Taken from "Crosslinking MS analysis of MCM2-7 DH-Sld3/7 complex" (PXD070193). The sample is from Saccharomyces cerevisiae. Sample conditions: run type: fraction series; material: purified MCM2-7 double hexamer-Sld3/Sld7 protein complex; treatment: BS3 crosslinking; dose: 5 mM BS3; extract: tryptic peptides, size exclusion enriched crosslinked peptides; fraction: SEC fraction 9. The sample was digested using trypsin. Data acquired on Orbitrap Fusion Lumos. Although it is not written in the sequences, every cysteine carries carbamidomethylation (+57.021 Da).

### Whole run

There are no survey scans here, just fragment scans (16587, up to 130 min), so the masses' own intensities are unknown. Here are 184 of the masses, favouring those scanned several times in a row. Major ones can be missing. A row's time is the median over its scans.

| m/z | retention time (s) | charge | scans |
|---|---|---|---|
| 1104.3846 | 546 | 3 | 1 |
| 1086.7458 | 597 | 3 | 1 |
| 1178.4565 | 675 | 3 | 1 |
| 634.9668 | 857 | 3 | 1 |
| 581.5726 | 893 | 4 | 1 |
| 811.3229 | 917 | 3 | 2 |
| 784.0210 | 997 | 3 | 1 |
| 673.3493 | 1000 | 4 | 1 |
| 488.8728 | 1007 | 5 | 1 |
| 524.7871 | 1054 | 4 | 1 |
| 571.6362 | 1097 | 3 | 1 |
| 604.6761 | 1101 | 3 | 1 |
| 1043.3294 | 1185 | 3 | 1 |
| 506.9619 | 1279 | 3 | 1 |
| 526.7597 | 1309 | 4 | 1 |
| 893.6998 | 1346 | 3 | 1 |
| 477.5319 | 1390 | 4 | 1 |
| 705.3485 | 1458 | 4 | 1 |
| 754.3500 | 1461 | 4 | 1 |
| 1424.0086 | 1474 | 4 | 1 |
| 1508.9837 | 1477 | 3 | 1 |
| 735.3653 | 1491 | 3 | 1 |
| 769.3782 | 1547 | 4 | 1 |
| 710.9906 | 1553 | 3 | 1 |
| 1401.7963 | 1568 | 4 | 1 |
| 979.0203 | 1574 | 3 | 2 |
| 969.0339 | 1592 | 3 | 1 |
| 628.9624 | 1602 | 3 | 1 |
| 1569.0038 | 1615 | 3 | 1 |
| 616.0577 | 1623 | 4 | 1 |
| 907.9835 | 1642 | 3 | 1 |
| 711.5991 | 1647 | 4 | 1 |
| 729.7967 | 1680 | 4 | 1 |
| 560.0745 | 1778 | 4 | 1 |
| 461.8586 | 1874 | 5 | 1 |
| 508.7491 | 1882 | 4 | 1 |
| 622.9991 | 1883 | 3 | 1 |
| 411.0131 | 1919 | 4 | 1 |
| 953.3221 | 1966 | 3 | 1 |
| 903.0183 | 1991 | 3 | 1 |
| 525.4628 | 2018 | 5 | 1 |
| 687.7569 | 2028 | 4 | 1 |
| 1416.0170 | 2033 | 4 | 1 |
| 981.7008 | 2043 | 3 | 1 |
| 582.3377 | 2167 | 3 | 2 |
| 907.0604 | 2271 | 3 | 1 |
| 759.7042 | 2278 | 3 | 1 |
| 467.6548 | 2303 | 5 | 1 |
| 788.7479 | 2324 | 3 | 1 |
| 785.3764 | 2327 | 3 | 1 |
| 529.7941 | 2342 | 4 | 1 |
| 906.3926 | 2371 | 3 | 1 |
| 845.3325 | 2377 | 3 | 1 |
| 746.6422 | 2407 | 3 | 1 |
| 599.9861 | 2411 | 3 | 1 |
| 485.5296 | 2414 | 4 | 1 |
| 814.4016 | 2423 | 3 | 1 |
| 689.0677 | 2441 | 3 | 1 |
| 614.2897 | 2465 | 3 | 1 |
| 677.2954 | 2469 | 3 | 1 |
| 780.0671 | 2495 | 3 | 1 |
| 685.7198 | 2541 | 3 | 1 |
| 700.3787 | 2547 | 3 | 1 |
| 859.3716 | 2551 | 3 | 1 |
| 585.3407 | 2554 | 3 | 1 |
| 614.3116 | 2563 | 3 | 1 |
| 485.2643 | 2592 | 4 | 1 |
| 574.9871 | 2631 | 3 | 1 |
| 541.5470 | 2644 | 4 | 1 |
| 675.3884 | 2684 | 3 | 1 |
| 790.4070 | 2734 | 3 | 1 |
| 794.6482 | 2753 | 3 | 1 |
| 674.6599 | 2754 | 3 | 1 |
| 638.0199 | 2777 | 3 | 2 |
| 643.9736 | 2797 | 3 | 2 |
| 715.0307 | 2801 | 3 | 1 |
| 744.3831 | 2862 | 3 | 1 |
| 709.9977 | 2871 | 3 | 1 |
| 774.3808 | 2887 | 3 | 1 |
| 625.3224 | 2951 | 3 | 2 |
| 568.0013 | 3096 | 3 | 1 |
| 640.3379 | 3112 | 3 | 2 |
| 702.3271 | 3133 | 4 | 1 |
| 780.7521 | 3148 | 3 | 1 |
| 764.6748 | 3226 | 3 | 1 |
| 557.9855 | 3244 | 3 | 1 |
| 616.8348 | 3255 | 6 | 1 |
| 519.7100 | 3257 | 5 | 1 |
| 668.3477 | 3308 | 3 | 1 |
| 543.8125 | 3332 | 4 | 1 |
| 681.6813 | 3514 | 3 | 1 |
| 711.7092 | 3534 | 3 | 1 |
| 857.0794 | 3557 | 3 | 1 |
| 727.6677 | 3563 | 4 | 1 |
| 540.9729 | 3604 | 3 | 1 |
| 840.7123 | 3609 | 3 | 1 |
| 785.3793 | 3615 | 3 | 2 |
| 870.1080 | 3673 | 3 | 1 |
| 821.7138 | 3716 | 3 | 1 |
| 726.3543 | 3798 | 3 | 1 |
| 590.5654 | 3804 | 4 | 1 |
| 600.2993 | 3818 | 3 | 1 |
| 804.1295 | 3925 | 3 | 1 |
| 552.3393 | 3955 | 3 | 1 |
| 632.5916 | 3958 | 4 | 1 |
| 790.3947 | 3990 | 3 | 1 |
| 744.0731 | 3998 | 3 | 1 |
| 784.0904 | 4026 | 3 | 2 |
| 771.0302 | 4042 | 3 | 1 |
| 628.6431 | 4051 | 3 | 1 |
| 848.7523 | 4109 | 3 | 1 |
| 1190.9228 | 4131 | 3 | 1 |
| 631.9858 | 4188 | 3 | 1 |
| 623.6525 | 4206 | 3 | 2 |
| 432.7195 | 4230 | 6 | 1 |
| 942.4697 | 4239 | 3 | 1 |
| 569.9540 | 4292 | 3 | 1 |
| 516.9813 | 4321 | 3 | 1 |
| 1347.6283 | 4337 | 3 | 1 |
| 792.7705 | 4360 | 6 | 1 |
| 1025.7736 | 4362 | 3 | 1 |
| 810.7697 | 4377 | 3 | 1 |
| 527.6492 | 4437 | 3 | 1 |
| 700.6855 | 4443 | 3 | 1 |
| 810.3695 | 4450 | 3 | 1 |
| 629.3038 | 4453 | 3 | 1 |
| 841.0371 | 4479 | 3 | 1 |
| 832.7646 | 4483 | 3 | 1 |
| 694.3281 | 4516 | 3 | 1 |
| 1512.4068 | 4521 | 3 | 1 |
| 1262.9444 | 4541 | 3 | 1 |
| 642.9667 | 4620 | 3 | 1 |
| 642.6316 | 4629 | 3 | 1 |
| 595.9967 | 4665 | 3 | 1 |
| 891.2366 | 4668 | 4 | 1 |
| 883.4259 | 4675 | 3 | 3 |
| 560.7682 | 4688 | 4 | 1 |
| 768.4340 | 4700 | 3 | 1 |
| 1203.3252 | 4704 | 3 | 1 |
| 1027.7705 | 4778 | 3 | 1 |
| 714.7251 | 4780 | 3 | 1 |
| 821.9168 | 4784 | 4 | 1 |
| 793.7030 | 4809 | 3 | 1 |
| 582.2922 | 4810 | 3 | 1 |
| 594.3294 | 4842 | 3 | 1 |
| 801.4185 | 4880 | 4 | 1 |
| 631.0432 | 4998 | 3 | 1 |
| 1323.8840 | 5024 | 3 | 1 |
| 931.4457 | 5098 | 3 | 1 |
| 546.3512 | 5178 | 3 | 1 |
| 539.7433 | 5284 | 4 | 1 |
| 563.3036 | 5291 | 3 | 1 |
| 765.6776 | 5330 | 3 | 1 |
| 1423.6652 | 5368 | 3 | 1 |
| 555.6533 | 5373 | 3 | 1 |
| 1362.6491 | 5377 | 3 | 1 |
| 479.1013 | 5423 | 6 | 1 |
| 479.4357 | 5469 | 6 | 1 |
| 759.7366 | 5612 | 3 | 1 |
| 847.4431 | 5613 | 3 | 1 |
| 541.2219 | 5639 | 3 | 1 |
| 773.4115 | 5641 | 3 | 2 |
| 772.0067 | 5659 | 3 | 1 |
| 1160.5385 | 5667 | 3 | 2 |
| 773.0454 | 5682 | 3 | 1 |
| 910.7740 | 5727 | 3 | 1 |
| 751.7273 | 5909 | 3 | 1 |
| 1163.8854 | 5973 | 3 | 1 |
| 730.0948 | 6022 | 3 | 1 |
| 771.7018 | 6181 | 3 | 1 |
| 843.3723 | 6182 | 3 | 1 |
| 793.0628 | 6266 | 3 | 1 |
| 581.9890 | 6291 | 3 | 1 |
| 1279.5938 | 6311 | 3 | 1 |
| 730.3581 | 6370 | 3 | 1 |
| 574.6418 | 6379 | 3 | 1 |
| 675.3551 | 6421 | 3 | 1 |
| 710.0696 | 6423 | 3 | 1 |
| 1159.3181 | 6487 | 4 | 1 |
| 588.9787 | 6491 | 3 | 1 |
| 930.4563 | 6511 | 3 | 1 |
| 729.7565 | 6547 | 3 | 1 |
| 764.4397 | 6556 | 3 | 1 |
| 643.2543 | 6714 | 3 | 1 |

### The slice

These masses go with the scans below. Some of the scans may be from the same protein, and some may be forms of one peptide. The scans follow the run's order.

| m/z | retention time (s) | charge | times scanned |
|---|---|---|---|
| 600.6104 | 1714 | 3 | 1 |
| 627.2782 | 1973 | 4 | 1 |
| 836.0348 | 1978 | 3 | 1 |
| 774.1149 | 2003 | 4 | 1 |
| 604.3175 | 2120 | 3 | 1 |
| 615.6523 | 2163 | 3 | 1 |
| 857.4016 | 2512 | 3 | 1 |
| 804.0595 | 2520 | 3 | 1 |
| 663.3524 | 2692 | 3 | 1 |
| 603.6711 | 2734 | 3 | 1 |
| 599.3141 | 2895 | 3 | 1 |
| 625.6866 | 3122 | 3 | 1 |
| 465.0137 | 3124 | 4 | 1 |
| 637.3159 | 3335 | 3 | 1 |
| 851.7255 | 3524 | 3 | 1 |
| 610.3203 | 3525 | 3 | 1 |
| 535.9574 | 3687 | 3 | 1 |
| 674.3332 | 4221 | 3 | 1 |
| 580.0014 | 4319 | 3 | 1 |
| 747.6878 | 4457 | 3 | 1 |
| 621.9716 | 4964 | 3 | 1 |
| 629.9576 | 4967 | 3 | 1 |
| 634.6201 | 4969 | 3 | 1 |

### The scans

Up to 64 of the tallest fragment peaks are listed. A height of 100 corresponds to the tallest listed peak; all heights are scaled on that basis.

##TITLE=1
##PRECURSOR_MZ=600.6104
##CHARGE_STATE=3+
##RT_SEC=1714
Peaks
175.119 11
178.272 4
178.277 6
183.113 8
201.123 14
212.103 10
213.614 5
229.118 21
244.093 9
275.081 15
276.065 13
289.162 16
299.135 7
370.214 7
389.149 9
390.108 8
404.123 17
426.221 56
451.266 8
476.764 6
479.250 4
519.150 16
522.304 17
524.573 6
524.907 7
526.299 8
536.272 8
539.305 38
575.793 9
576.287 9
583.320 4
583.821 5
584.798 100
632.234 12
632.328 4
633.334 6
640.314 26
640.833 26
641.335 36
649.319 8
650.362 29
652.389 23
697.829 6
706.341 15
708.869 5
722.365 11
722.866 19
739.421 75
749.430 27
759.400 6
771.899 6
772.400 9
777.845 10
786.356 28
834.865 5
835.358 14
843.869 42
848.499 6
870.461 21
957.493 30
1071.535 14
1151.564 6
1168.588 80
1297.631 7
Proposed sequence: IDCNEPNSMSLIHNR
How sure: confident
Also possible: -
From: DNA replication licensing factor MCM4 (MCM4, P30665)
Peak identities: 584.798 = y10++, 1168.588 = y10, 739.421 = y6, 426.221 = y3, 843.869 = y14++, 539.305 = y4, 957.493 = y8, 786.356 = y13++, 640.314 = y11-H2O++, 652.389 = y5, 229.118 = b2, 870.461 = y7, 404.123 = CNE internal, 289.162 = y2, 519.150 = DCNE internal, 275.081 = CN internal, 706.341 = y12++, 201.123 = a2, 1071.535 = y9, 835.358 = y14-NH3++, 276.065 = DC internal, 632.234 = b5, 175.119 = y1, 777.845 = y13-NH3++, 212.103 = PN internal, 576.287 = y10-NH3++, 389.149 = b3, 244.093 = NE internal, 575.793 = y10-H2O++, 390.108 = DCN internal, 536.272 = y9++, 649.319 = y11++, 451.266 = SLIH internal, 370.214 = y6++, 299.135 = PNS internal, 1297.631 = y11, 524.907 = y13+++ isotope, 1151.564 = y10-NH3, 697.829 = y12-NH3++, 524.573 = y13+++, 834.865 = y14-H2O++, 213.614 = y3++, 479.250 = y8++

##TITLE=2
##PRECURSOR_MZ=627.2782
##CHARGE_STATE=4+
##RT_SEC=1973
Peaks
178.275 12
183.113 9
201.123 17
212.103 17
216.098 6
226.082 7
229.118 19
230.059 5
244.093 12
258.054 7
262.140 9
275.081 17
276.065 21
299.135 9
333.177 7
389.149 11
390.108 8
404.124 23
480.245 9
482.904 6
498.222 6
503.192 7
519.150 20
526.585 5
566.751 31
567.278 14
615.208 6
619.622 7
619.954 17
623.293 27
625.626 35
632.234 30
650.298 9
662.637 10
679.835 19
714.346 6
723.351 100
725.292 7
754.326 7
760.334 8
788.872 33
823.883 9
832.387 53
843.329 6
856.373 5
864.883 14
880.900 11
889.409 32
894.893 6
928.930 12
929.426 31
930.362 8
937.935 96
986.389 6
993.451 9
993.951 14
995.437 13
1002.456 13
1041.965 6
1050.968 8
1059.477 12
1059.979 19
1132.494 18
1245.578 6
Against scan 1, this peptide measures about 706.27 Da heavier. Recurring here: scan 1's b2, b3 and b5. Shifted by that mass, divided by the ion's charge: scan 1's y6++ to 723.351 (y12++ here), y8++ to 832.387 (y14++ here), y9++ to 889.409 (y15++ here), y10++ to 937.935 (y16++ here), y11++ to 1002.456 (y17++ here).
Proposed sequence: IDCNEPNSMS[Dehydrated]LIH[Oxidation]NRCSFADK
How sure: probable
Also possible: -
From: DNA replication licensing factor MCM4 (MCM4, P30665)
Peak identities: 723.351 = y12++, 937.935 = y16++, 832.387 = y14++, 625.626 = y16+++, 788.872 = y13++, 889.409 = y15++, 929.426 = y16-NH3++, 566.751 = y9-H2O++, 632.234 = b5, 623.293 = y10-H2O++, 404.124 = CNE internal, 276.065 = DC internal, 519.150 = DCNE internal, 679.835 = y11-H2O++, 229.118 = b2, 1059.979 = y18++ isotope, 1132.494 = y9-H2O, 201.123 = a2, 212.103 = PN internal, 275.081 = CN internal, 993.951 = y17-NH3++, 567.278 = y5, 1002.456 = y17++, 928.930 = y16-H2O++, 1059.477 = y18++, 244.093 = NE internal, 389.149 = b3, 880.900 = y15-NH3++, 183.113 = S[Dehydrated]L internal, 299.135 = PNS internal, 480.245 = y4, 262.140 = y2, 993.451 = y17-H2O++, 1050.968 = y18-NH3++, 390.108 = DCN internal, 930.362 = b8, 503.192 = b4, 226.082 = NE-H2O internal, 333.177 = y3, 216.098 = NE-CO internal, 1245.578 = y10-H2O, 843.329 = b7, 615.208 = b5-NH3, 714.346 = y12-H2O++

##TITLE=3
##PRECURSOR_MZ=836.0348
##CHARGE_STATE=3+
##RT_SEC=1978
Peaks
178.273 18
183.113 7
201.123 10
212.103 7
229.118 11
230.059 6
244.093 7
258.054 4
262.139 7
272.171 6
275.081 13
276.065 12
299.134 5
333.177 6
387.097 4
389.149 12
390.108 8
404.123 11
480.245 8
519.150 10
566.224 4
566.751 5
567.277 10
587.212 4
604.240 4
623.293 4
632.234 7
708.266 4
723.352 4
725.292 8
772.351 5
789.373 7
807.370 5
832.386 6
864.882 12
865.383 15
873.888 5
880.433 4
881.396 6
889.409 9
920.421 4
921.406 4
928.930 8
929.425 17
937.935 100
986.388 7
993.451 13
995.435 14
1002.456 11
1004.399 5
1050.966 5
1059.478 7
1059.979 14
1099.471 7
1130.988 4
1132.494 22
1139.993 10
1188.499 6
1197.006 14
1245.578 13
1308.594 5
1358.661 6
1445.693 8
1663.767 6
The same neutral mass as scan 2, at another charge and at about the same time. A modification may sit on another residue here, which would move the fragments between the two sites. Shared peaks include that scan's y3, y4, y12++, y14++, y15++, y16++, y17++ and y18++.
Proposed sequence: IDCNEPNSMSLIH[Oxidation]NRCS[Dehydrated]FADK
How sure: probable
Also possible: -
From: DNA replication licensing factor MCM4 (MCM4, P30665)
Peak identities: 937.935 = y16++, 1132.494 = y9, 929.425 = y16-NH3++, 1059.979 = y18++ isotope, 1197.006 = y20++, 1245.578 = y10, 275.081 = CN internal, 993.451 = y17-H2O++, 276.065 = DC internal, 389.149 = b3, 1002.456 = y17++, 229.118 = b2, 404.123 = CNE internal, 519.150 = DCNE internal, 201.123 = a2, 889.409 = y15++, 1445.693 = y12, 928.930 = y16-H2O++, 390.108 = DCN internal, 480.245 = y4, 262.139 = y2, 632.234 = b5, 1059.478 = y18++, 212.103 = PN internal, 244.093 = NE internal, 1188.499 = y20-NH3++, 333.177 = y3, 1663.767 = y14, 1358.661 = y11, 230.059 = CS[Dehydrated] internal, 832.386 = y14++, 566.751 = y9++, 299.134 = PNS internal, 1050.966 = y18-NH3++, 623.293 = y10++, 723.352 = y12++, 1130.988 = y19-NH3++, 604.240 = a5

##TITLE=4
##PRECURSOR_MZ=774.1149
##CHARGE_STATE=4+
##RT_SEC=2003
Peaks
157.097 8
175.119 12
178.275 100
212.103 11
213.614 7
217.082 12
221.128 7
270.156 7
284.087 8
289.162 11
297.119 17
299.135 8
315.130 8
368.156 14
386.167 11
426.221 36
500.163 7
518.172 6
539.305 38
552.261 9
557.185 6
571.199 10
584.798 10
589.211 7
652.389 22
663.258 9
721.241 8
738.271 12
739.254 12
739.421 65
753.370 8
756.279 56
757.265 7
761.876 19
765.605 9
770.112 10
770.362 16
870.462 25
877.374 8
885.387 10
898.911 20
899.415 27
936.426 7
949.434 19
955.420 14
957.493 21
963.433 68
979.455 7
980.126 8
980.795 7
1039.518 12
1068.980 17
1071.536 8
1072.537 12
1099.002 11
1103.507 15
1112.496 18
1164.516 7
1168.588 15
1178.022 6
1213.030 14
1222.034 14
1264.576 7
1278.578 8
Proposed sequence: GVIQEP[Oxidation]ARCERID[Dehydrated]CNEPNSMSLIHNR
How sure: possible
Also possible: -
From: DNA replication licensing factor MCM4 (MCM4, P30665), if the peptide is right
Peak identities: 963.433 = b16++, 739.421 = y6, 539.305 = y4, 426.221 = y3, 899.415 = y22+++, 870.462 = y7, 652.389 = y5, 957.493 = y8, 898.911 = b15++, 761.876 = b13++, 1112.496 = b19++, 1068.980 = b18++, 1168.588 = y10, 1213.030 = b21-NH3++, 175.119 = y1, 289.162 = y2, 212.103 = PN internal, 584.798 = y10++, 1071.536 = y9, 157.097 = b2, 299.135 = PNS internal, 213.614 = y3++, 270.156 = y4++, 1178.022 = b20++

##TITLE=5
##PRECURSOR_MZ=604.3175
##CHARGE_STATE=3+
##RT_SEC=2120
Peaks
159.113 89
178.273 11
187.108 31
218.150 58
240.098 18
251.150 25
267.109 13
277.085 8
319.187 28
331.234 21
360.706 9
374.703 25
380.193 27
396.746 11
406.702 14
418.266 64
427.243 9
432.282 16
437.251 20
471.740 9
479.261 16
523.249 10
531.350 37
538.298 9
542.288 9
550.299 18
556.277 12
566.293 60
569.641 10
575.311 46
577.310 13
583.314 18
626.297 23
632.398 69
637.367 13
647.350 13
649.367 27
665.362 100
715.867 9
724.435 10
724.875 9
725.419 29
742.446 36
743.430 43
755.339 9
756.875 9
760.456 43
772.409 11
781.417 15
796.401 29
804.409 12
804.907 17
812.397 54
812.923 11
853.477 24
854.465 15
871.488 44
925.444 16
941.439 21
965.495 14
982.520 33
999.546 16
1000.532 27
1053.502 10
Proposed sequence: not identified

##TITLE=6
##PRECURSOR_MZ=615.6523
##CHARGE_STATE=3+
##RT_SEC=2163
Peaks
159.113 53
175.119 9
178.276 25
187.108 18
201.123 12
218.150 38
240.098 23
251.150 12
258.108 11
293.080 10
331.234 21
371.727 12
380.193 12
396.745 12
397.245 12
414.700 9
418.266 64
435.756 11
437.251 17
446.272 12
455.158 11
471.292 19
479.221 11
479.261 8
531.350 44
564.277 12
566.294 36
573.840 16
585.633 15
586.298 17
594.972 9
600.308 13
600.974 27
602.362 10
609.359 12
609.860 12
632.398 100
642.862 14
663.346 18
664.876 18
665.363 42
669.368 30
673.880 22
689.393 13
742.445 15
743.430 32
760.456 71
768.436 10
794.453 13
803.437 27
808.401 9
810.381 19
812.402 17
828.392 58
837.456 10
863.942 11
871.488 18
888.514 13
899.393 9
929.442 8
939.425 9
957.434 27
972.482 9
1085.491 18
Proposed sequence: SVLHEVM[Dioxidation]EQQTISIAK
How sure: probable
Also possible: -
From: DNA replication licensing factor MCM4 (MCM4, P30665)
Peak identities: 632.398 = y6, 760.456 = y7, 418.266 = y4, 828.392 = b7, 159.113 = a2, 531.350 = y5, 665.363 = b6, 218.150 = y2, 566.294 = b5, 743.430 = y7-NH3, 957.434 = b8, 240.098 = EQ-H2O internal, 331.234 = y3, 810.381 = b7-H2O, 1085.491 = b9, 187.108 = b2, 871.488 = y8-NH3, 437.251 = b4, 742.445 = y7-H2O, 888.514 = y8, 251.150 = LH internal, 380.193 = LHE internal, 201.123 = y2-NH3, 371.727 = y7-H2O++, 479.221 = b8++, 258.108 = EQ internal, 435.756 = y8-H2O++, 293.080 = M[Dioxidation]E internal, 939.425 = b8-H2O, 414.700 = b7++, 929.442 = a8, 479.261 = VLHE internal

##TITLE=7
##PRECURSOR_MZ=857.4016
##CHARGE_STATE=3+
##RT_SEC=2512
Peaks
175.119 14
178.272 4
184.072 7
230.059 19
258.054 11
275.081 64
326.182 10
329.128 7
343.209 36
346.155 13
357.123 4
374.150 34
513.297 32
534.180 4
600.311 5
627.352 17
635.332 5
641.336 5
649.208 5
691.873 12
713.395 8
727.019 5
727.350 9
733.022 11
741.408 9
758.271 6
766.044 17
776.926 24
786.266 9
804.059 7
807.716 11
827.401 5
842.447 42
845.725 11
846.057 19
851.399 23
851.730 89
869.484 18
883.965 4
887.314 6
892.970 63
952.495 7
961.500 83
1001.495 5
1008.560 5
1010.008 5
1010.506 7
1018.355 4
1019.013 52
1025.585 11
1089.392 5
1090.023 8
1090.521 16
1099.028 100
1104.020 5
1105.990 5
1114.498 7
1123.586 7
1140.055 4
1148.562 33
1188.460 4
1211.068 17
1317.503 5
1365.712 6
Proposed sequence: CNVCDHTMAVEIDRGVIQEPAR
How sure: confident
Also possible: -
From: DNA replication licensing factor MCM4 (MCM4, P30665)
Peak identities: 1099.028 = y19++, 851.730 = p-NH3+++, 961.500 = y17++, 275.081 = b2, 892.970 = y16++, 1019.013 = y18++, 842.447 = y15++, 343.209 = y3, 374.150 = b3, 1148.562 = y20++, 513.297 = y9++, 776.926 = y14++, 851.399 = p-H2O+++, 869.484 = y8, 766.044 = y20+++, 627.352 = y11++, 1090.521 = y19-NH3++, 175.119 = y1, 346.155 = a3, 691.873 = y12++, 733.022 = y19+++, 1025.585 = y9, 258.054 = b2-NH3, 326.182 = y3-NH3, 786.266 = b6, 741.408 = y13++, 1090.023 = y19-H2O++, 713.395 = y6, 952.495 = y17-H2O++, 1123.586 = y10-NH3, 1114.498 = b19++, 1010.506 = y18-NH3++, 804.059 = y21+++, 758.271 = a6, 887.314 = b7, 1365.712 = y12-NH3, 1089.392 = b9, 1008.560 = y9-NH3, 649.208 = b5, 1105.990 = b19-NH3++, 600.311 = y5, 1317.503 = b11, 1010.008 = y18-H2O++, 1140.055 = y20-NH3++, 357.123 = b3-NH3, 1018.355 = b8, 883.965 = y16-H2O++, 534.180 = b4, 1188.460 = b10

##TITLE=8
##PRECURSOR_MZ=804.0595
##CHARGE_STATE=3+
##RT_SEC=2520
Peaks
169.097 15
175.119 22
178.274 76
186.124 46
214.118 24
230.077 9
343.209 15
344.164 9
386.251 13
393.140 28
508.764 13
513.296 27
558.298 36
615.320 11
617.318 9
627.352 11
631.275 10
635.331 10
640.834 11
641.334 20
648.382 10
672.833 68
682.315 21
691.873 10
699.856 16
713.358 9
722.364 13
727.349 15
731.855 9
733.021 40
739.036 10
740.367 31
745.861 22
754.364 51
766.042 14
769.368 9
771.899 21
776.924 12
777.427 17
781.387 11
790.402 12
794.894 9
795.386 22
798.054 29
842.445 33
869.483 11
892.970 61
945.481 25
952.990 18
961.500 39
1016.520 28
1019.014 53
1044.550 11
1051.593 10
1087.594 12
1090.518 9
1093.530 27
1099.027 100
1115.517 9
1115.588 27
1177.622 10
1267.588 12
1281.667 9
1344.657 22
Compared with scan 7, this peptide measures about 160.03 Da lighter. Shared peaks include scan 7's y14++, y15++, y16++, y17++, y18++, y19++, y19+++ and y20+++. Moved by the same mass: that scan's b3 to 214.118 (b2 here).
Proposed sequence: NVCDHTMAVEIDRGVIQEPAR
How sure: confident
Also possible: -
From: DNA replication licensing factor MCM4 (MCM4, P30665)
Peak identities: 1099.027 = y19++, 892.970 = y16++, 1019.014 = y18++, 186.124 = a2, 733.021 = y19+++, 961.500 = y17++, 842.445 = y15++, 798.054 = p-H2O+++, 513.296 = y9++, 214.118 = b2, 175.119 = y1, 952.990 = y17-NH3++, 777.427 = y14++ isotope, 343.209 = y3, 766.042 = y20+++, 776.924 = y14++, 627.352 = y11++, 869.483 = y8, 691.873 = y12++, 1090.518 = y19-NH3++

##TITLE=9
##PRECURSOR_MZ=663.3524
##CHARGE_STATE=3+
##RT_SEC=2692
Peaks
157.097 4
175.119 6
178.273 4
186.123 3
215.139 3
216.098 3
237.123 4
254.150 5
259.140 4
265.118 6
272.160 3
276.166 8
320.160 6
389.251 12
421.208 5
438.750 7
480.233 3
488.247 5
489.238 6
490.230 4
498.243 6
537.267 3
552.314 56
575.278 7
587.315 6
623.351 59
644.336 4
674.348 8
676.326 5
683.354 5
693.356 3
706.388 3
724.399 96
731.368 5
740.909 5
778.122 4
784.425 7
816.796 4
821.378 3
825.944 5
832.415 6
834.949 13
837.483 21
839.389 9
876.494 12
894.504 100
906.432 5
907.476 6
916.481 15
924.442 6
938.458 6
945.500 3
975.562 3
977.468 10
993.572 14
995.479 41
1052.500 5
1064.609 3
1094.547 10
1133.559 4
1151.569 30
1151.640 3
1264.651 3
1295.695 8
Proposed sequence: GVYTSGKGSSAVGLTAYITR
How sure: confident
Also possible: -
From: DNA replication licensing factor MCM4 (MCM4, P30665)
Peak identities: 894.504 = y8, 724.399 = y6, 623.351 = y5, 552.314 = y4, 995.479 = b11, 1151.569 = b13, 837.483 = y7, 916.481 = y18++, 993.572 = y9, 834.949 = y17++, 876.494 = y8-H2O, 389.251 = y3, 1094.547 = b12, 977.468 = b11-H2O, 674.348 = b15-H2O++, 276.166 = y2, 1295.695 = y13, 784.425 = y16++, 438.750 = y8-H2O++, 924.442 = b10, 175.119 = y1, 320.160 = b3, 907.476 = b19++, 498.243 = b11++, 265.118 = YT internal, 489.238 = b11-H2O++, 906.432 = b10-H2O, 740.909 = y15++, 254.150 = GLT-H2O internal, 683.354 = b15++, 676.326 = b7-NH3, 825.944 = y17-H2O++, 421.208 = b4, 1133.559 = b13-H2O, 157.097 = b2, 259.140 = y2-NH3, 237.123 = YT-CO internal, 490.230 = b5-H2O, 693.356 = b7, 272.160 = GLT internal, 186.123 = y3-H2O++, 1064.609 = y10, 975.562 = y9-H2O, 215.139 = LT internal, 1151.640 = y11, 1264.651 = b14, 706.388 = y6-H2O

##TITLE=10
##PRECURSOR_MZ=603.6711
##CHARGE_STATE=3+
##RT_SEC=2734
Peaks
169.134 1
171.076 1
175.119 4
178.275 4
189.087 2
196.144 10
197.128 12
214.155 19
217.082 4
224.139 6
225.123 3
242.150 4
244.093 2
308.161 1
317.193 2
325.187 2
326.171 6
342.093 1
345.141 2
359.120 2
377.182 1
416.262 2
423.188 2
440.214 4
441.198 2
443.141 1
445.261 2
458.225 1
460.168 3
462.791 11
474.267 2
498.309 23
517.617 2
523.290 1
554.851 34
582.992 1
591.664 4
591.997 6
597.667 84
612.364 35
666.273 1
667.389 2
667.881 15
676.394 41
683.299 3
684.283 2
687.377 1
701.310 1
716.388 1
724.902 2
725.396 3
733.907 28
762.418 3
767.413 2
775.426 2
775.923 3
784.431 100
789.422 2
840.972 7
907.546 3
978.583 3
Proposed sequence: QITDQDLAKIRE[Dehydrated]VAAR
How sure: likely
Also possible: -
From: DNA replication licensing factor MCM4 (MCM4, P30665), if the peptide is right
Peak identities: 784.431 = y14++, 597.667 = p-H2O+++, 676.394 = y12++, 612.364 = y11++, 554.851 = y10++, 733.907 = y13++, 498.309 = y9++, 214.155 = a2, 667.881 = y12-NH3++, 462.791 = y8++, 840.972 = y15++, 326.171 = b3-NH3, 224.139 = b2-H2O, 217.082 = TD internal, 440.214 = b4-H2O, 175.119 = y1, 242.150 = b2, 725.396 = y13-NH3++, 683.299 = b6-H2O, 907.546 = y8-NH3, 225.123 = b2-NH3, 460.168 = TDQD internal, 775.923 = y14-NH3++, 978.583 = y9-NH3, 775.426 = y14-H2O++, 317.193 = y3, 244.093 = DQ internal, 684.283 = b6-NH3, 345.141 = TDQ internal, 441.198 = b4-NH3, 359.120 = DQD internal, 189.087 = TD-CO internal, 325.187 = b3-H2O, 667.389 = y12-H2O++, 724.902 = y13-H2O++, 416.262 = y4, 458.225 = b4, 523.290 = y14+++, 701.310 = b6

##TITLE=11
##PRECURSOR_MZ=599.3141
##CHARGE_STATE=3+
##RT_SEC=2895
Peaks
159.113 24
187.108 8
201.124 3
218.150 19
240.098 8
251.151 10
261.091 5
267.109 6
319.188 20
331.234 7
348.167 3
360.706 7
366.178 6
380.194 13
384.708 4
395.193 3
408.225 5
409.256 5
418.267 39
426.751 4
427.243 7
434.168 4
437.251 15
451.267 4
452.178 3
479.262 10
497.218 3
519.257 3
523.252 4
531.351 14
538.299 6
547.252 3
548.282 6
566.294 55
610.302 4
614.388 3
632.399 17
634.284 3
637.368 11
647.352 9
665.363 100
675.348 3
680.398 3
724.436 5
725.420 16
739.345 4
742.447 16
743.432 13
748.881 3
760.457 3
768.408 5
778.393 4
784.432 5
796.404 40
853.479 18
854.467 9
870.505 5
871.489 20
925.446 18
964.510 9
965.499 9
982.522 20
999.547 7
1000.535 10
Relative to scan 6, the neutral mass is about 49.01 Da lighter. Shared peaks include scan 6's b5, b6, y2, y3, y4, y5, y6 and y7.
Proposed sequence: SVLHEVMEQ[Ammonia-loss]QTISIAK
How sure: likely
Also possible: SVLHEVMEQQ[Ammonia-loss]TISIAK (unlikely)
From: DNA replication licensing factor MCM4 (MCM4, P30665), if the peptide is right
Peak identities (best match): 665.363 = b6, 566.294 = b5, 796.404 = b7, 418.267 = y4, 159.113 = a2, 871.489 = y8, 982.522 = y9-H2O, 218.150 = y2, 853.479 = y8-H2O, 925.446 = b8, 632.399 = y6, 742.447 = y7-H2O, 437.251 = b4, 531.351 = y5, 743.432 = y7-NH3, 380.194 = LHE internal, 637.368 = a6, 479.262 = VLHE internal, 251.151 = LH internal, 1000.535 = y9, 647.352 = b6-H2O, 854.467 = y8-NH3, 240.098 = Q[Ammonia-loss]Q internal, 187.108 = b2, 331.234 = y3, 427.243 = y8-H2O++, 267.109 = HE internal, 366.178 = HEV internal, 548.282 = b5-H2O, 538.299 = a5, 261.091 = ME internal, 409.256 = a4, 768.408 = a7, 778.393 = b7-H2O, 614.388 = y6-H2O, 201.124 = y2-NH3, 748.881 = y13++, 497.218 = HEVM internal, 760.457 = y7, 348.167 = HEV-H2O internal

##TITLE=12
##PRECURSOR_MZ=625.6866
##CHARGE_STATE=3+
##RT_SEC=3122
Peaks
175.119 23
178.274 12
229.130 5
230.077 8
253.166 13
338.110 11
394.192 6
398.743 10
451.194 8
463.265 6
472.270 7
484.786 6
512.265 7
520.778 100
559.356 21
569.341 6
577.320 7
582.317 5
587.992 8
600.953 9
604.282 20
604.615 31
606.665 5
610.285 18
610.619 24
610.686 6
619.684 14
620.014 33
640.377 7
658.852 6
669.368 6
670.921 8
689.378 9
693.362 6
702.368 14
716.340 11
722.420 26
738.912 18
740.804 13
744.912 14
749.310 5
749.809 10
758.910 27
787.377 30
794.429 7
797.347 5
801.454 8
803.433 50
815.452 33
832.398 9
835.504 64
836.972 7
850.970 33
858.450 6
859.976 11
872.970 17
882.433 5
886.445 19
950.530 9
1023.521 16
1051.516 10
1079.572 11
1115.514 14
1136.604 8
Proposed sequence: IREVAAREDLYSLLAR
How sure: confident
Also possible: -
From: DNA replication licensing factor MCM4 (MCM4, P30665)
Peak identities: 520.778 = b9++, 835.504 = y7, 803.433 = y14++, 620.014 = p-NH3+++, 815.452 = b14++, 850.970 = b15++, 758.910 = b13++, 722.420 = y6, 175.119 = y1, 559.356 = y5, 738.912 = y13++, 872.970 = y15-NH3++, 1023.521 = b9-NH3, 619.684 = p-H2O+++, 702.368 = b12++, 253.166 = b2-NH3, 1079.572 = y9, 398.743 = b7++, 689.378 = y12++, 950.530 = y8, 587.992 = y15+++, 1136.604 = b10-NH3, 512.265 = b9-NH3++, 794.429 = y14-H2O++, 577.320 = b10++, 640.377 = b6, 463.265 = b8++, 693.362 = b12-H2O++, 658.852 = b11++, 569.341 = b5, 229.130 = y2-NH3

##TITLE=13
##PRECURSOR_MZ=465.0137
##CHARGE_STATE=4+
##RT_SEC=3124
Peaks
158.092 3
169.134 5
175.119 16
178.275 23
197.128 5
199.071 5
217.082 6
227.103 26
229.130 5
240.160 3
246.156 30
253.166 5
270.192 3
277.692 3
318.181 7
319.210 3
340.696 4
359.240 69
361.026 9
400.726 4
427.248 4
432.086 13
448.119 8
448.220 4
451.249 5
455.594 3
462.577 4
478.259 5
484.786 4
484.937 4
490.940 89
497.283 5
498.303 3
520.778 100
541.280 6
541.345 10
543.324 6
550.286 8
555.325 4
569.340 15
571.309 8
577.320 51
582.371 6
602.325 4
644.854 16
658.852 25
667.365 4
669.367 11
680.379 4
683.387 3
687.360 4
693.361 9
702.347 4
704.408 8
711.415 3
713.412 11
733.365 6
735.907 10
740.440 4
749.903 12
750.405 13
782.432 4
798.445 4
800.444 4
Relative to scan 12, this peptide measures about 18.01 Da lighter. Recurring here: scan 12's b5, b9++, b10++, b11++ and y1. Shifted by that mass, divided by the ion's charge: that scan's b12++ to 693.361, b13++ to 749.903, y5 to 541.345, y6 to 704.408, y12++ to 680.379.
Proposed sequence: IREVAAREDLYS[Dehydrated]LLAR
How sure: probable
Also possible: -
From: DNA replication licensing factor MCM4 (MCM4, P30665)
Peak identities: 520.778 = b9++, 359.240 = y3, 577.320 = b10++, 246.156 = y2, 658.852 = b11++, 175.119 = y1, 644.854 = y11++, 569.340 = b5, 750.405 = b13++ isotope, 749.903 = b13++, 541.345 = y5, 693.361 = b12++, 704.408 = y6, 253.166 = b2-NH3, 229.130 = y2-NH3, 680.379 = y12++, 462.577 = b12+++, 270.192 = b2, 158.092 = y1-NH3, 498.303 = b4

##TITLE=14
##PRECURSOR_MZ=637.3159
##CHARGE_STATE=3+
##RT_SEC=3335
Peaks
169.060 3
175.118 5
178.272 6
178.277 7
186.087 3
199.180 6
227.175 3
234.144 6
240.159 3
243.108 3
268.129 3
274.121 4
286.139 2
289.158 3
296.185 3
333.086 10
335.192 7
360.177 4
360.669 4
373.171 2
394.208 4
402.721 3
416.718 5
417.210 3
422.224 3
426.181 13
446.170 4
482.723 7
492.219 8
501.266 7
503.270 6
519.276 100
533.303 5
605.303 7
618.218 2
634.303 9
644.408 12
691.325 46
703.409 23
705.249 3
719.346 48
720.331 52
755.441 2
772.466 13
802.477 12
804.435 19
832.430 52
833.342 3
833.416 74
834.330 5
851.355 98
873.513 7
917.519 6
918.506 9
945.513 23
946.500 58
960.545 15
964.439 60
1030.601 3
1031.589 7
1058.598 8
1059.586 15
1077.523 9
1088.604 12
Proposed sequence: YRGDIN[Deamidated]ILLCGDPSTSK
How sure: confident
Also possible: -
From: DNA replication licensing factor MCM4 (MCM4, P30665)
Peak identities: 519.276 = y5, 851.355 = y8, 833.416 = b7, 964.439 = y9, 946.500 = b8, 720.331 = b6, 691.325 = y7, 1059.586 = b9, 426.181 = y8++, 333.086 = CGD internal, 1077.523 = y10, 918.506 = a8, 634.303 = y6, 492.219 = b4, 605.303 = b5, 482.723 = y9++, 1031.589 = a9, 335.192 = y3, 501.266 = y5-H2O, 199.180 = IL-CO internal, 234.144 = y2, 834.330 = y8-NH3, 274.121 = LC internal, 360.669 = b6++, 446.170 = LCGD internal, 417.210 = b7++, 422.224 = y4, 227.175 = IL internal, 833.342 = y8-H2O, 373.171 = PSTS internal, 286.139 = GDI internal

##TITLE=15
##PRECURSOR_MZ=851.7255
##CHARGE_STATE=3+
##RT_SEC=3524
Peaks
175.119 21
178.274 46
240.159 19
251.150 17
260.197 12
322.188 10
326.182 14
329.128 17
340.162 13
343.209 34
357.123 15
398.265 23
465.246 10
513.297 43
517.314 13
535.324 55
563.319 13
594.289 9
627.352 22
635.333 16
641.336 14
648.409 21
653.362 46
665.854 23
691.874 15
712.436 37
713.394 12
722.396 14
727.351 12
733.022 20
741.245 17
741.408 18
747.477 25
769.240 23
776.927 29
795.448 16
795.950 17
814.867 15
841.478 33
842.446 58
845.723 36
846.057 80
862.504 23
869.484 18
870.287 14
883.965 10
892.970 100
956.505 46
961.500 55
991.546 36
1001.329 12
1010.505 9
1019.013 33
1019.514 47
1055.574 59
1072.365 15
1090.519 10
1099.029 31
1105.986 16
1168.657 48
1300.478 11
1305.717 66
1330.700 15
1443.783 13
Relative to scan 7, this peptide measures about 17.03 Da lighter. The peaks in common include scan 7's y13++, y14++, y15++, y16++, y17++, y18++, y19++ and y19+++. Moved by the same mass: scan 7's b3 to 357.123, b6 to 769.240, b7 to 870.287, b8 to 1001.329, b9 to 1072.365.
Proposed sequence: CN[Ammonia-loss]VCDHTMAVEIDRGVIQEPAR
How sure: likely
Also possible: -
From: DNA replication licensing factor MCM4 (MCM4, P30665), if the peptide is right
Peak identities: 892.970 = y16++, 846.057 = p-NH3+++, 842.446 = y15++, 961.500 = y17++, 1019.514 = y18++ isotope, 513.297 = y9++, 845.723 = p-H2O+++, 343.209 = y3, 1019.013 = y18++, 1099.029 = y19++, 776.927 = y14++, 769.240 = b6, 627.352 = y11++, 175.119 = y1, 733.022 = y19+++, 869.484 = y8, 741.408 = y13++, 741.245 = a6, 329.128 = a3, 1105.986 = b19++, 691.874 = y12++, 357.123 = b3, 1072.365 = b9, 326.182 = y3-NH3, 870.287 = b7, 1001.329 = b8, 713.394 = y6, 1300.478 = b11, 1090.519 = y19-NH3++, 883.965 = y16-H2O++, 1010.505 = y18-NH3++

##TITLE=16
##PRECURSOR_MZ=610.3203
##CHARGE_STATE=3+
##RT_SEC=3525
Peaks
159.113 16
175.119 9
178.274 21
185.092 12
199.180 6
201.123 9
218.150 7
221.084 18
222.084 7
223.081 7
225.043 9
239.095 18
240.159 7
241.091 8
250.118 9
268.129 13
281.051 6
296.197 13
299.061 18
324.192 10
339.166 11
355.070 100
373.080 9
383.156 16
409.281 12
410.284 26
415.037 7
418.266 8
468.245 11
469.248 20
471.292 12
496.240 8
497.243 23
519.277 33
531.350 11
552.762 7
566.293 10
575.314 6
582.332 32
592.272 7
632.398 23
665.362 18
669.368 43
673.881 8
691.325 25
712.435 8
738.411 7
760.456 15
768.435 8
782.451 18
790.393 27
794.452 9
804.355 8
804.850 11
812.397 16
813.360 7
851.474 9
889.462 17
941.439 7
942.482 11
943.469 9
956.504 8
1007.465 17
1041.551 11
Relative to scan 6, the neutral mass is about 16.00 Da lighter. The peaks in common include that scan's b5, b6, y2, y4, y5, y6 and y7. Moved by the same mass: that scan's b7 to 812.397, b8 to 941.439.
Proposed sequence: SVLHEVM[Oxidation]EQQTISIAK
How sure: confident
Also possible: -
From: DNA replication licensing factor MCM4 (MCM4, P30665)
Peak identities: 632.398 = y6, 665.362 = b6, 812.397 = b7, 159.113 = a2, 760.456 = y7, 531.350 = y5, 566.293 = b5, 201.123 = y2-NH3, 418.266 = y4, 218.150 = y2, 941.439 = b8
Likely co-fragmented peptide: LRGDINICVVGDPSTSK, 3+, precursor 610.98. Ions: 519.277 = y5, 669.368 = b6, 691.325 = y7, 782.451 = b7, 790.393 = y8, 889.462 = y9, 942.482 = b8, 1041.551 = b9

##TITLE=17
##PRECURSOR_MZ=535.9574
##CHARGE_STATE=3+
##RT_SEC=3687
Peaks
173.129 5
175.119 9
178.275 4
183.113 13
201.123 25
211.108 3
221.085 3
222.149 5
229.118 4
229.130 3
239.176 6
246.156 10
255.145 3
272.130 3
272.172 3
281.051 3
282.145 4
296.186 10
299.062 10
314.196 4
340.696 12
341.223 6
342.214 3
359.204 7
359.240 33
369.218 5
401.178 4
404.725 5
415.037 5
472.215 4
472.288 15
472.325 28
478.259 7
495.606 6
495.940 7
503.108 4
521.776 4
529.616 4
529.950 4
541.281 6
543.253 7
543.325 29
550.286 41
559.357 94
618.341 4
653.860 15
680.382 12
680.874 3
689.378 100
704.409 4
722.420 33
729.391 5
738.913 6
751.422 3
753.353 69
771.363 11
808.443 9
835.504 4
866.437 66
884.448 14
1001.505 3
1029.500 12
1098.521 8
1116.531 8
Against scan 12, the neutral mass is about 269.19 Da lighter. Recurring here: that scan's y1, y5, y6, y7, y12++ and y13++.
Proposed sequence: EVAAREDLYSLLAR
How sure: confident
Also possible: -
From: DNA replication licensing factor MCM4 (MCM4, P30665)
Peak identities: 689.378 = y12++, 559.357 = y5, 753.353 = b7-H2O, 866.437 = b8-H2O, 722.420 = y6, 359.240 = y3, 472.325 = y4, 201.123 = a2, 653.860 = y11++, 884.448 = b8, 1029.500 = b9-H2O, 771.363 = b7, 246.156 = y2, 175.119 = y1, 1116.531 = b10-H2O, 738.913 = y13++, 835.504 = y7, 401.178 = RED internal, 282.145 = b3-H2O, 472.215 = ARED internal, 529.950 = p-H2O+++, 704.409 = y6-H2O, 618.341 = y10++, 229.118 = b2, 211.108 = b2-H2O, 255.145 = b5-H2O++, 229.130 = y2-NH3, 342.214 = y3-NH3

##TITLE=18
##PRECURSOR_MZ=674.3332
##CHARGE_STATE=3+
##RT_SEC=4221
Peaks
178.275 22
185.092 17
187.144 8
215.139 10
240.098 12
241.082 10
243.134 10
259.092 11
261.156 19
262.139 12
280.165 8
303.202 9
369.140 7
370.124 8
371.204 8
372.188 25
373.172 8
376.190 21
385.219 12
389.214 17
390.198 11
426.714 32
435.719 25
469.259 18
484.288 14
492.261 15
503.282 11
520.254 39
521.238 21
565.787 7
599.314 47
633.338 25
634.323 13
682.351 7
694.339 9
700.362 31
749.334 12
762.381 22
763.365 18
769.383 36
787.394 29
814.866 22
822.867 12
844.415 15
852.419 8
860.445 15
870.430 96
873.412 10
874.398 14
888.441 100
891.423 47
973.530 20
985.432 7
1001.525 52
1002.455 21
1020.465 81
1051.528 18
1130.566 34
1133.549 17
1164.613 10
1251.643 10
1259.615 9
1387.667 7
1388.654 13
Proposed sequence: RLDVDTSTIEQELMQN[Deamidated]K
How sure: possible
Also possible: RLDVDTSTIEQ[Deamidated]ELMQNK (unlikely); RLDVDTSTIEQELMQ[Deamidated]NK (unlikely)
From: DNA replication licensing factor MCM4 (MCM4, P30665)
Peak identities (best match): 888.441 = b8, 870.430 = b8-H2O, 1020.465 = y8, 1001.525 = b9, 891.423 = y7, 599.314 = b5, 769.383 = b7-H2O, 1130.566 = b10, 700.362 = b6, 787.394 = b7, 435.719 = b8-H2O++, 372.188 = y3-H2O, 521.238 = y4, 1002.455 = y8-H2O, 973.530 = a9, 763.365 = y6, 1133.549 = y9, 492.261 = b9-H2O++, 860.445 = a8, 874.398 = y7-NH3, 484.288 = b4, 634.323 = y5, 262.139 = y2, 385.219 = b3, 390.198 = y3, 873.412 = y7-H2O, 215.139 = TI internal, 243.134 = IE internal, 694.339 = b12++, 187.144 = TI-CO internal, 373.172 = y3-NH3, 682.351 = b6-H2O, 1387.667 = b12, 565.787 = b10++

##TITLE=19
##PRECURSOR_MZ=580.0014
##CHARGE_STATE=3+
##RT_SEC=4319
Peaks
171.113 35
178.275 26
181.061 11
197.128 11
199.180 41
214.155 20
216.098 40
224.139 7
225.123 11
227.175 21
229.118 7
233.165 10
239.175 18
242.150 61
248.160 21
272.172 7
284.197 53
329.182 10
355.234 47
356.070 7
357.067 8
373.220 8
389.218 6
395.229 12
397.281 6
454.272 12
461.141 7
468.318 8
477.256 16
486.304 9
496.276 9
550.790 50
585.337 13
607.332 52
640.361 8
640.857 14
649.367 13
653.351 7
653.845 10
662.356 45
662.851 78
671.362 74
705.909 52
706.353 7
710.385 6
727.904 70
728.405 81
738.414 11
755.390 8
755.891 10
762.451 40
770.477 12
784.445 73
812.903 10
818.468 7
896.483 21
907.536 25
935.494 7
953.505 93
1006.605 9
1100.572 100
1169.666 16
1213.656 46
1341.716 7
Proposed sequence: GILLQLFGGTNKTFTK
How sure: confident
Also possible: -
From: DNA replication licensing factor MCM4 (MCM4, P30665)
Peak identities: 1100.572 = y10, 953.505 = y9, 728.405 = y13++ isotope, 662.851 = y12-NH3++, 671.362 = y12++, 784.445 = y14++, 727.904 = y13++, 242.150 = LQ internal, 284.197 = b3, 607.332 = y11++, 550.790 = y10++, 355.234 = LLQ internal, 1213.656 = y11, 662.356 = y12-H2O++, 199.180 = IL-CO internal, 216.098 = TN internal, 171.113 = b2, 896.483 = y8, 248.160 = y2, 227.175 = IL internal, 214.155 = LQ-CO internal, 477.256 = y9++, 395.229 = y3, 738.414 = y6, 496.276 = y4, 468.318 = ILLQ internal, 935.494 = y9-H2O, 1341.716 = y12, 397.281 = b4, 389.218 = QLF internal

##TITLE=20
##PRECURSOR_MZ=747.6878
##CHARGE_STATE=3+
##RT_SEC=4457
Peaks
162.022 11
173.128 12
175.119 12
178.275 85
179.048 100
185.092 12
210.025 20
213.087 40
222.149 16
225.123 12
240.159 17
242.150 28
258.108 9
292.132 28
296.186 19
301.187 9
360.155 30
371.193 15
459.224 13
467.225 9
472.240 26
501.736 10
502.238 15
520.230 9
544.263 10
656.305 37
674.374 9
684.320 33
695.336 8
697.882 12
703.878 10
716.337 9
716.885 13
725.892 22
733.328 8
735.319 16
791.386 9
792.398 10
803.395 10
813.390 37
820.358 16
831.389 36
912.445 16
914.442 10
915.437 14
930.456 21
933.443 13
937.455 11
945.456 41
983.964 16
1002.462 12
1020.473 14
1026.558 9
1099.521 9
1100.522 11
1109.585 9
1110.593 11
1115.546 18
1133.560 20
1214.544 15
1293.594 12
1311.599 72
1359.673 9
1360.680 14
Proposed sequence: LQETPDFVPDGQTPHSISLC
How sure: confident
Also possible: -
From: DNA replication licensing factor MCM4 (MCM4, P30665)
Peak identities: 179.048 = y1, 1311.599 = y12, 213.087 = PD internal, 656.305 = y12++, 813.390 = y7, 831.389 = b7, 684.320 = b6, 360.155 = PDF internal, 242.150 = b2, 292.132 = y2, 472.240 = b4, 930.456 = b8, 912.445 = b8-H2O, 371.193 = b3, 1214.544 = y11, 459.224 = PDFV internal, 1293.594 = y12-H2O, 225.123 = b2-NH3, 185.092 = PD-CO internal, 1100.522 = y10 isotope, 803.395 = a7, 914.442 = y8, 258.108 = QE internal, 716.337 = y6, 1099.521 = y10

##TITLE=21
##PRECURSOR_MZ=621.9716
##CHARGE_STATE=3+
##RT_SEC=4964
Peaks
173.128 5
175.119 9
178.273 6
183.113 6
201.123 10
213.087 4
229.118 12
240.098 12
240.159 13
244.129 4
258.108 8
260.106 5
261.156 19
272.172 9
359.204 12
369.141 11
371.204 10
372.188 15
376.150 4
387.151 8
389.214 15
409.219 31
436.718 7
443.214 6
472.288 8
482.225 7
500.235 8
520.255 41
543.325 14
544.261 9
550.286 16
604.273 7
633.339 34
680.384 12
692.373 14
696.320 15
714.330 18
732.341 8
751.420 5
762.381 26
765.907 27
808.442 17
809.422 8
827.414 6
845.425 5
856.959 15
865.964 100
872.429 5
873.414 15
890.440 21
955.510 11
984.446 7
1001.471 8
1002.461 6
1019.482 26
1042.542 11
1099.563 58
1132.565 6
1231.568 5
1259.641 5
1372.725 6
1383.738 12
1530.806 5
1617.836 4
Proposed sequence: LDVDTSTIEQELMQNK
How sure: confident
Also possible: -
From: DNA replication licensing factor MCM4 (MCM4, P30665)
Peak identities: 520.255 = y4, 633.339 = y5, 1019.482 = y8, 762.381 = y6, 890.440 = y7, 261.156 = y2, 714.330 = b7-H2O, 372.188 = y3-NH3, 873.414 = y7-NH3, 389.214 = y3, 229.118 = b2, 369.141 = EQE-H2O internal, 371.204 = y3-H2O, 201.123 = a2, 544.261 = b5, 732.341 = b7, 500.235 = IEQE internal, 1001.471 = y8-H2O, 387.151 = EQE internal, 436.718 = y7-H2O++, 1002.461 = y8-NH3, 827.414 = b8-H2O, 443.214 = b4, 1132.565 = y9, 845.425 = b8, 1231.568 = b11, 872.429 = y7-H2O, 244.129 = y2-NH3

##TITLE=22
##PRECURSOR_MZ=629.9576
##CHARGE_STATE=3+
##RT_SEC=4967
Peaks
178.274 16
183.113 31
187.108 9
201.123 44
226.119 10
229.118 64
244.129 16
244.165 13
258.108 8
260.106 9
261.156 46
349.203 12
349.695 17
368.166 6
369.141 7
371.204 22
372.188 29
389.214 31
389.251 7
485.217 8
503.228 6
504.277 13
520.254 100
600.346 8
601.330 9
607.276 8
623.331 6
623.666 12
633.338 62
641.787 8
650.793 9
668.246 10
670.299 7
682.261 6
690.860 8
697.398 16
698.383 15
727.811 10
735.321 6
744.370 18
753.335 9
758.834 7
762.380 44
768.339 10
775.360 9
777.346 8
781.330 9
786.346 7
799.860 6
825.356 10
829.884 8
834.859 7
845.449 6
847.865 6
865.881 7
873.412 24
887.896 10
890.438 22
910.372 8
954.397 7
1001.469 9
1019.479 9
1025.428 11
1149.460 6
Relative to scan 21, the neutral mass is about 23.96 Da heavier. Shared peaks include scan 21's b2, y2, y3, y4, y5, y6 and y7.
Proposed sequence: LDVDTSTIEQELMQNK, carrying an aluminium ion in place of three protons (+23.958 Da) at an undetermined site
How sure: probable
Also possible: -
From: DNA replication licensing factor MCM4 (MCM4, P30665)
Peak identities: 520.254 = y4, 229.118 = b2, 633.338 = y5, 261.156 = y2, 201.123 = a2, 762.380 = y6, 389.214 = y3, 372.188 = y3-NH3, 873.412 = y7-NH3, 371.204 = y3-H2O, 890.438 = y7, 744.370 = y6-H2O, 244.129 = y2-NH3, 1025.428 = y8-H2O, 887.896 = y15++, 260.106 = MQ internal, 258.108 = QE internal, 503.228 = y4-NH3

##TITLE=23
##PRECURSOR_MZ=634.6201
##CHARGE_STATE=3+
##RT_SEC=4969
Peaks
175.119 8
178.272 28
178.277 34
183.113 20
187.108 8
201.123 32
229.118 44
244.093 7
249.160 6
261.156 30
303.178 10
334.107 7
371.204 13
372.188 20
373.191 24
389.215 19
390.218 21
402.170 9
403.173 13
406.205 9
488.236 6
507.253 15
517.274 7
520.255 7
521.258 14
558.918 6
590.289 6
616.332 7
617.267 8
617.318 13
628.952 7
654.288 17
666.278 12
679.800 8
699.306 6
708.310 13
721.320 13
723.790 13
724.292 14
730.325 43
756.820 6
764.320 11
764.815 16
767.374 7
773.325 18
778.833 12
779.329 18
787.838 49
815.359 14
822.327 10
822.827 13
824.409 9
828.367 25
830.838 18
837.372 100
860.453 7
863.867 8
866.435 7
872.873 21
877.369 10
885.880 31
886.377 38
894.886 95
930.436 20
Relative to scan 21, this peptide measures about 37.95 Da heavier. Shared peaks include scan 21's b2, y2, y3 and y4.
Proposed sequence: LDVDTSTIEQELMQNK plus a calcium ion in place of two protons (+37.947 Da), site not determined
How sure: probable
Also possible: -
From: DNA replication licensing factor MCM4 (MCM4, P30665)
Peak identities: 837.372 = y14++, 894.886 = y15++, 787.838 = y13++, 229.118 = b2, 730.325 = y12++, 886.377 = y15-NH3++, 201.123 = a2, 885.880 = y15-H2O++, 261.156 = y2, 828.367 = y14-H2O++, 373.191 = LMQ internal, 372.188 = y3-NH3, 389.215 = y3, 779.329 = y13-NH3++, 721.320 = y12-H2O++, 371.204 = y3-H2O, 778.833 = y13-H2O++, 679.800 = y11++, 520.255 = y4

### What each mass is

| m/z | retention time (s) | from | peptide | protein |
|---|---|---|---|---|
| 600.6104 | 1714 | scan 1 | IDCNEPNSMSLIHNR | MCM4 |
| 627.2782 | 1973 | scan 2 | IDCNEPNSMS[Dehydrated]LIH[Oxidation]NRCSFADK | MCM4 |
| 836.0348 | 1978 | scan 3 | IDCNEPNSMSLIH[Oxidation]NRCS[Dehydrated]FADK | MCM4 |
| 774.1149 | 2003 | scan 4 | GVIQEP[Oxidation]ARCERID[Dehydrated]CNEPNSMSLIHNR (only a guess) | MCM4, if the peptide is right |
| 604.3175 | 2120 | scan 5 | unassigned | - |
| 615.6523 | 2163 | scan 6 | SVLHEVM[Dioxidation]EQQTISIAK | MCM4 |
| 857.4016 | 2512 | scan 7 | CNVCDHTMAVEIDRGVIQEPAR | MCM4 |
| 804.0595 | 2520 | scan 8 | NVCDHTMAVEIDRGVIQEPAR | MCM4 |
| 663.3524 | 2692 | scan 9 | GVYTSGKGSSAVGLTAYITR | MCM4 |
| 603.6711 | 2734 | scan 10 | QITDQDLAKIRE[Dehydrated]VAAR (uncertain) | MCM4, if the peptide is right |
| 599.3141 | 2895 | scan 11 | SVLHEVMEQ[Ammonia-loss]QTISIAK (uncertain) | MCM4, if the peptide is right |
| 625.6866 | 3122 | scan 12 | IREVAAREDLYSLLAR | MCM4 |
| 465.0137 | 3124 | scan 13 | IREVAAREDLYS[Dehydrated]LLAR | MCM4 |
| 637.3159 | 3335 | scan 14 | YRGDIN[Deamidated]ILLCGDPSTSK | MCM4 |
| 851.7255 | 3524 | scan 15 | CN[Ammonia-loss]VCDHTMAVEIDRGVIQEPAR (uncertain) | MCM4, if the peptide is right |
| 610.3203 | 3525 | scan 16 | SVLHEVM[Oxidation]EQQTISIAK | MCM4 |
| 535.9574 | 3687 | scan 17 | EVAAREDLYSLLAR | MCM4 |
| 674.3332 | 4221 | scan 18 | RLDVDTSTIEQELMQN[Deamidated]K (site uncertain) | MCM4 |
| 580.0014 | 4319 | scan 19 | GILLQLFGGTNKTFTK | MCM4 |
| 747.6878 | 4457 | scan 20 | LQETPDFVPDGQTPHSISLC | MCM4 |
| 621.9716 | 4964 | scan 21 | LDVDTSTIEQELMQNK | MCM4 |
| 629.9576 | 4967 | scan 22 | LDVDTSTIEQELMQNK with an aluminium ion in place of three protons (+23.958 Da) (unlocalised) | MCM4 |
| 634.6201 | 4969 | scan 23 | LDVDTSTIEQELMQNK, carrying a calcium ion in place of two protons (+37.947 Da) at an undetermined site | MCM4 |

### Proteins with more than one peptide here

- Scans 1, 2, 3, 6, 7, 8, 9, 12, 13, 14, 16, 17, 18, 19, 20, 21, 22 and 23: 13 peptides of DNA replication licensing factor MCM4 (MCM4, P30665). These scans cover residues 349-370, 374-394, 399-418, 473-489, 509-524, 539-554, 558-574, 588-607 and 643-658 of its 933 residues. Scans 4, 10, 11 and 15 may belong here too.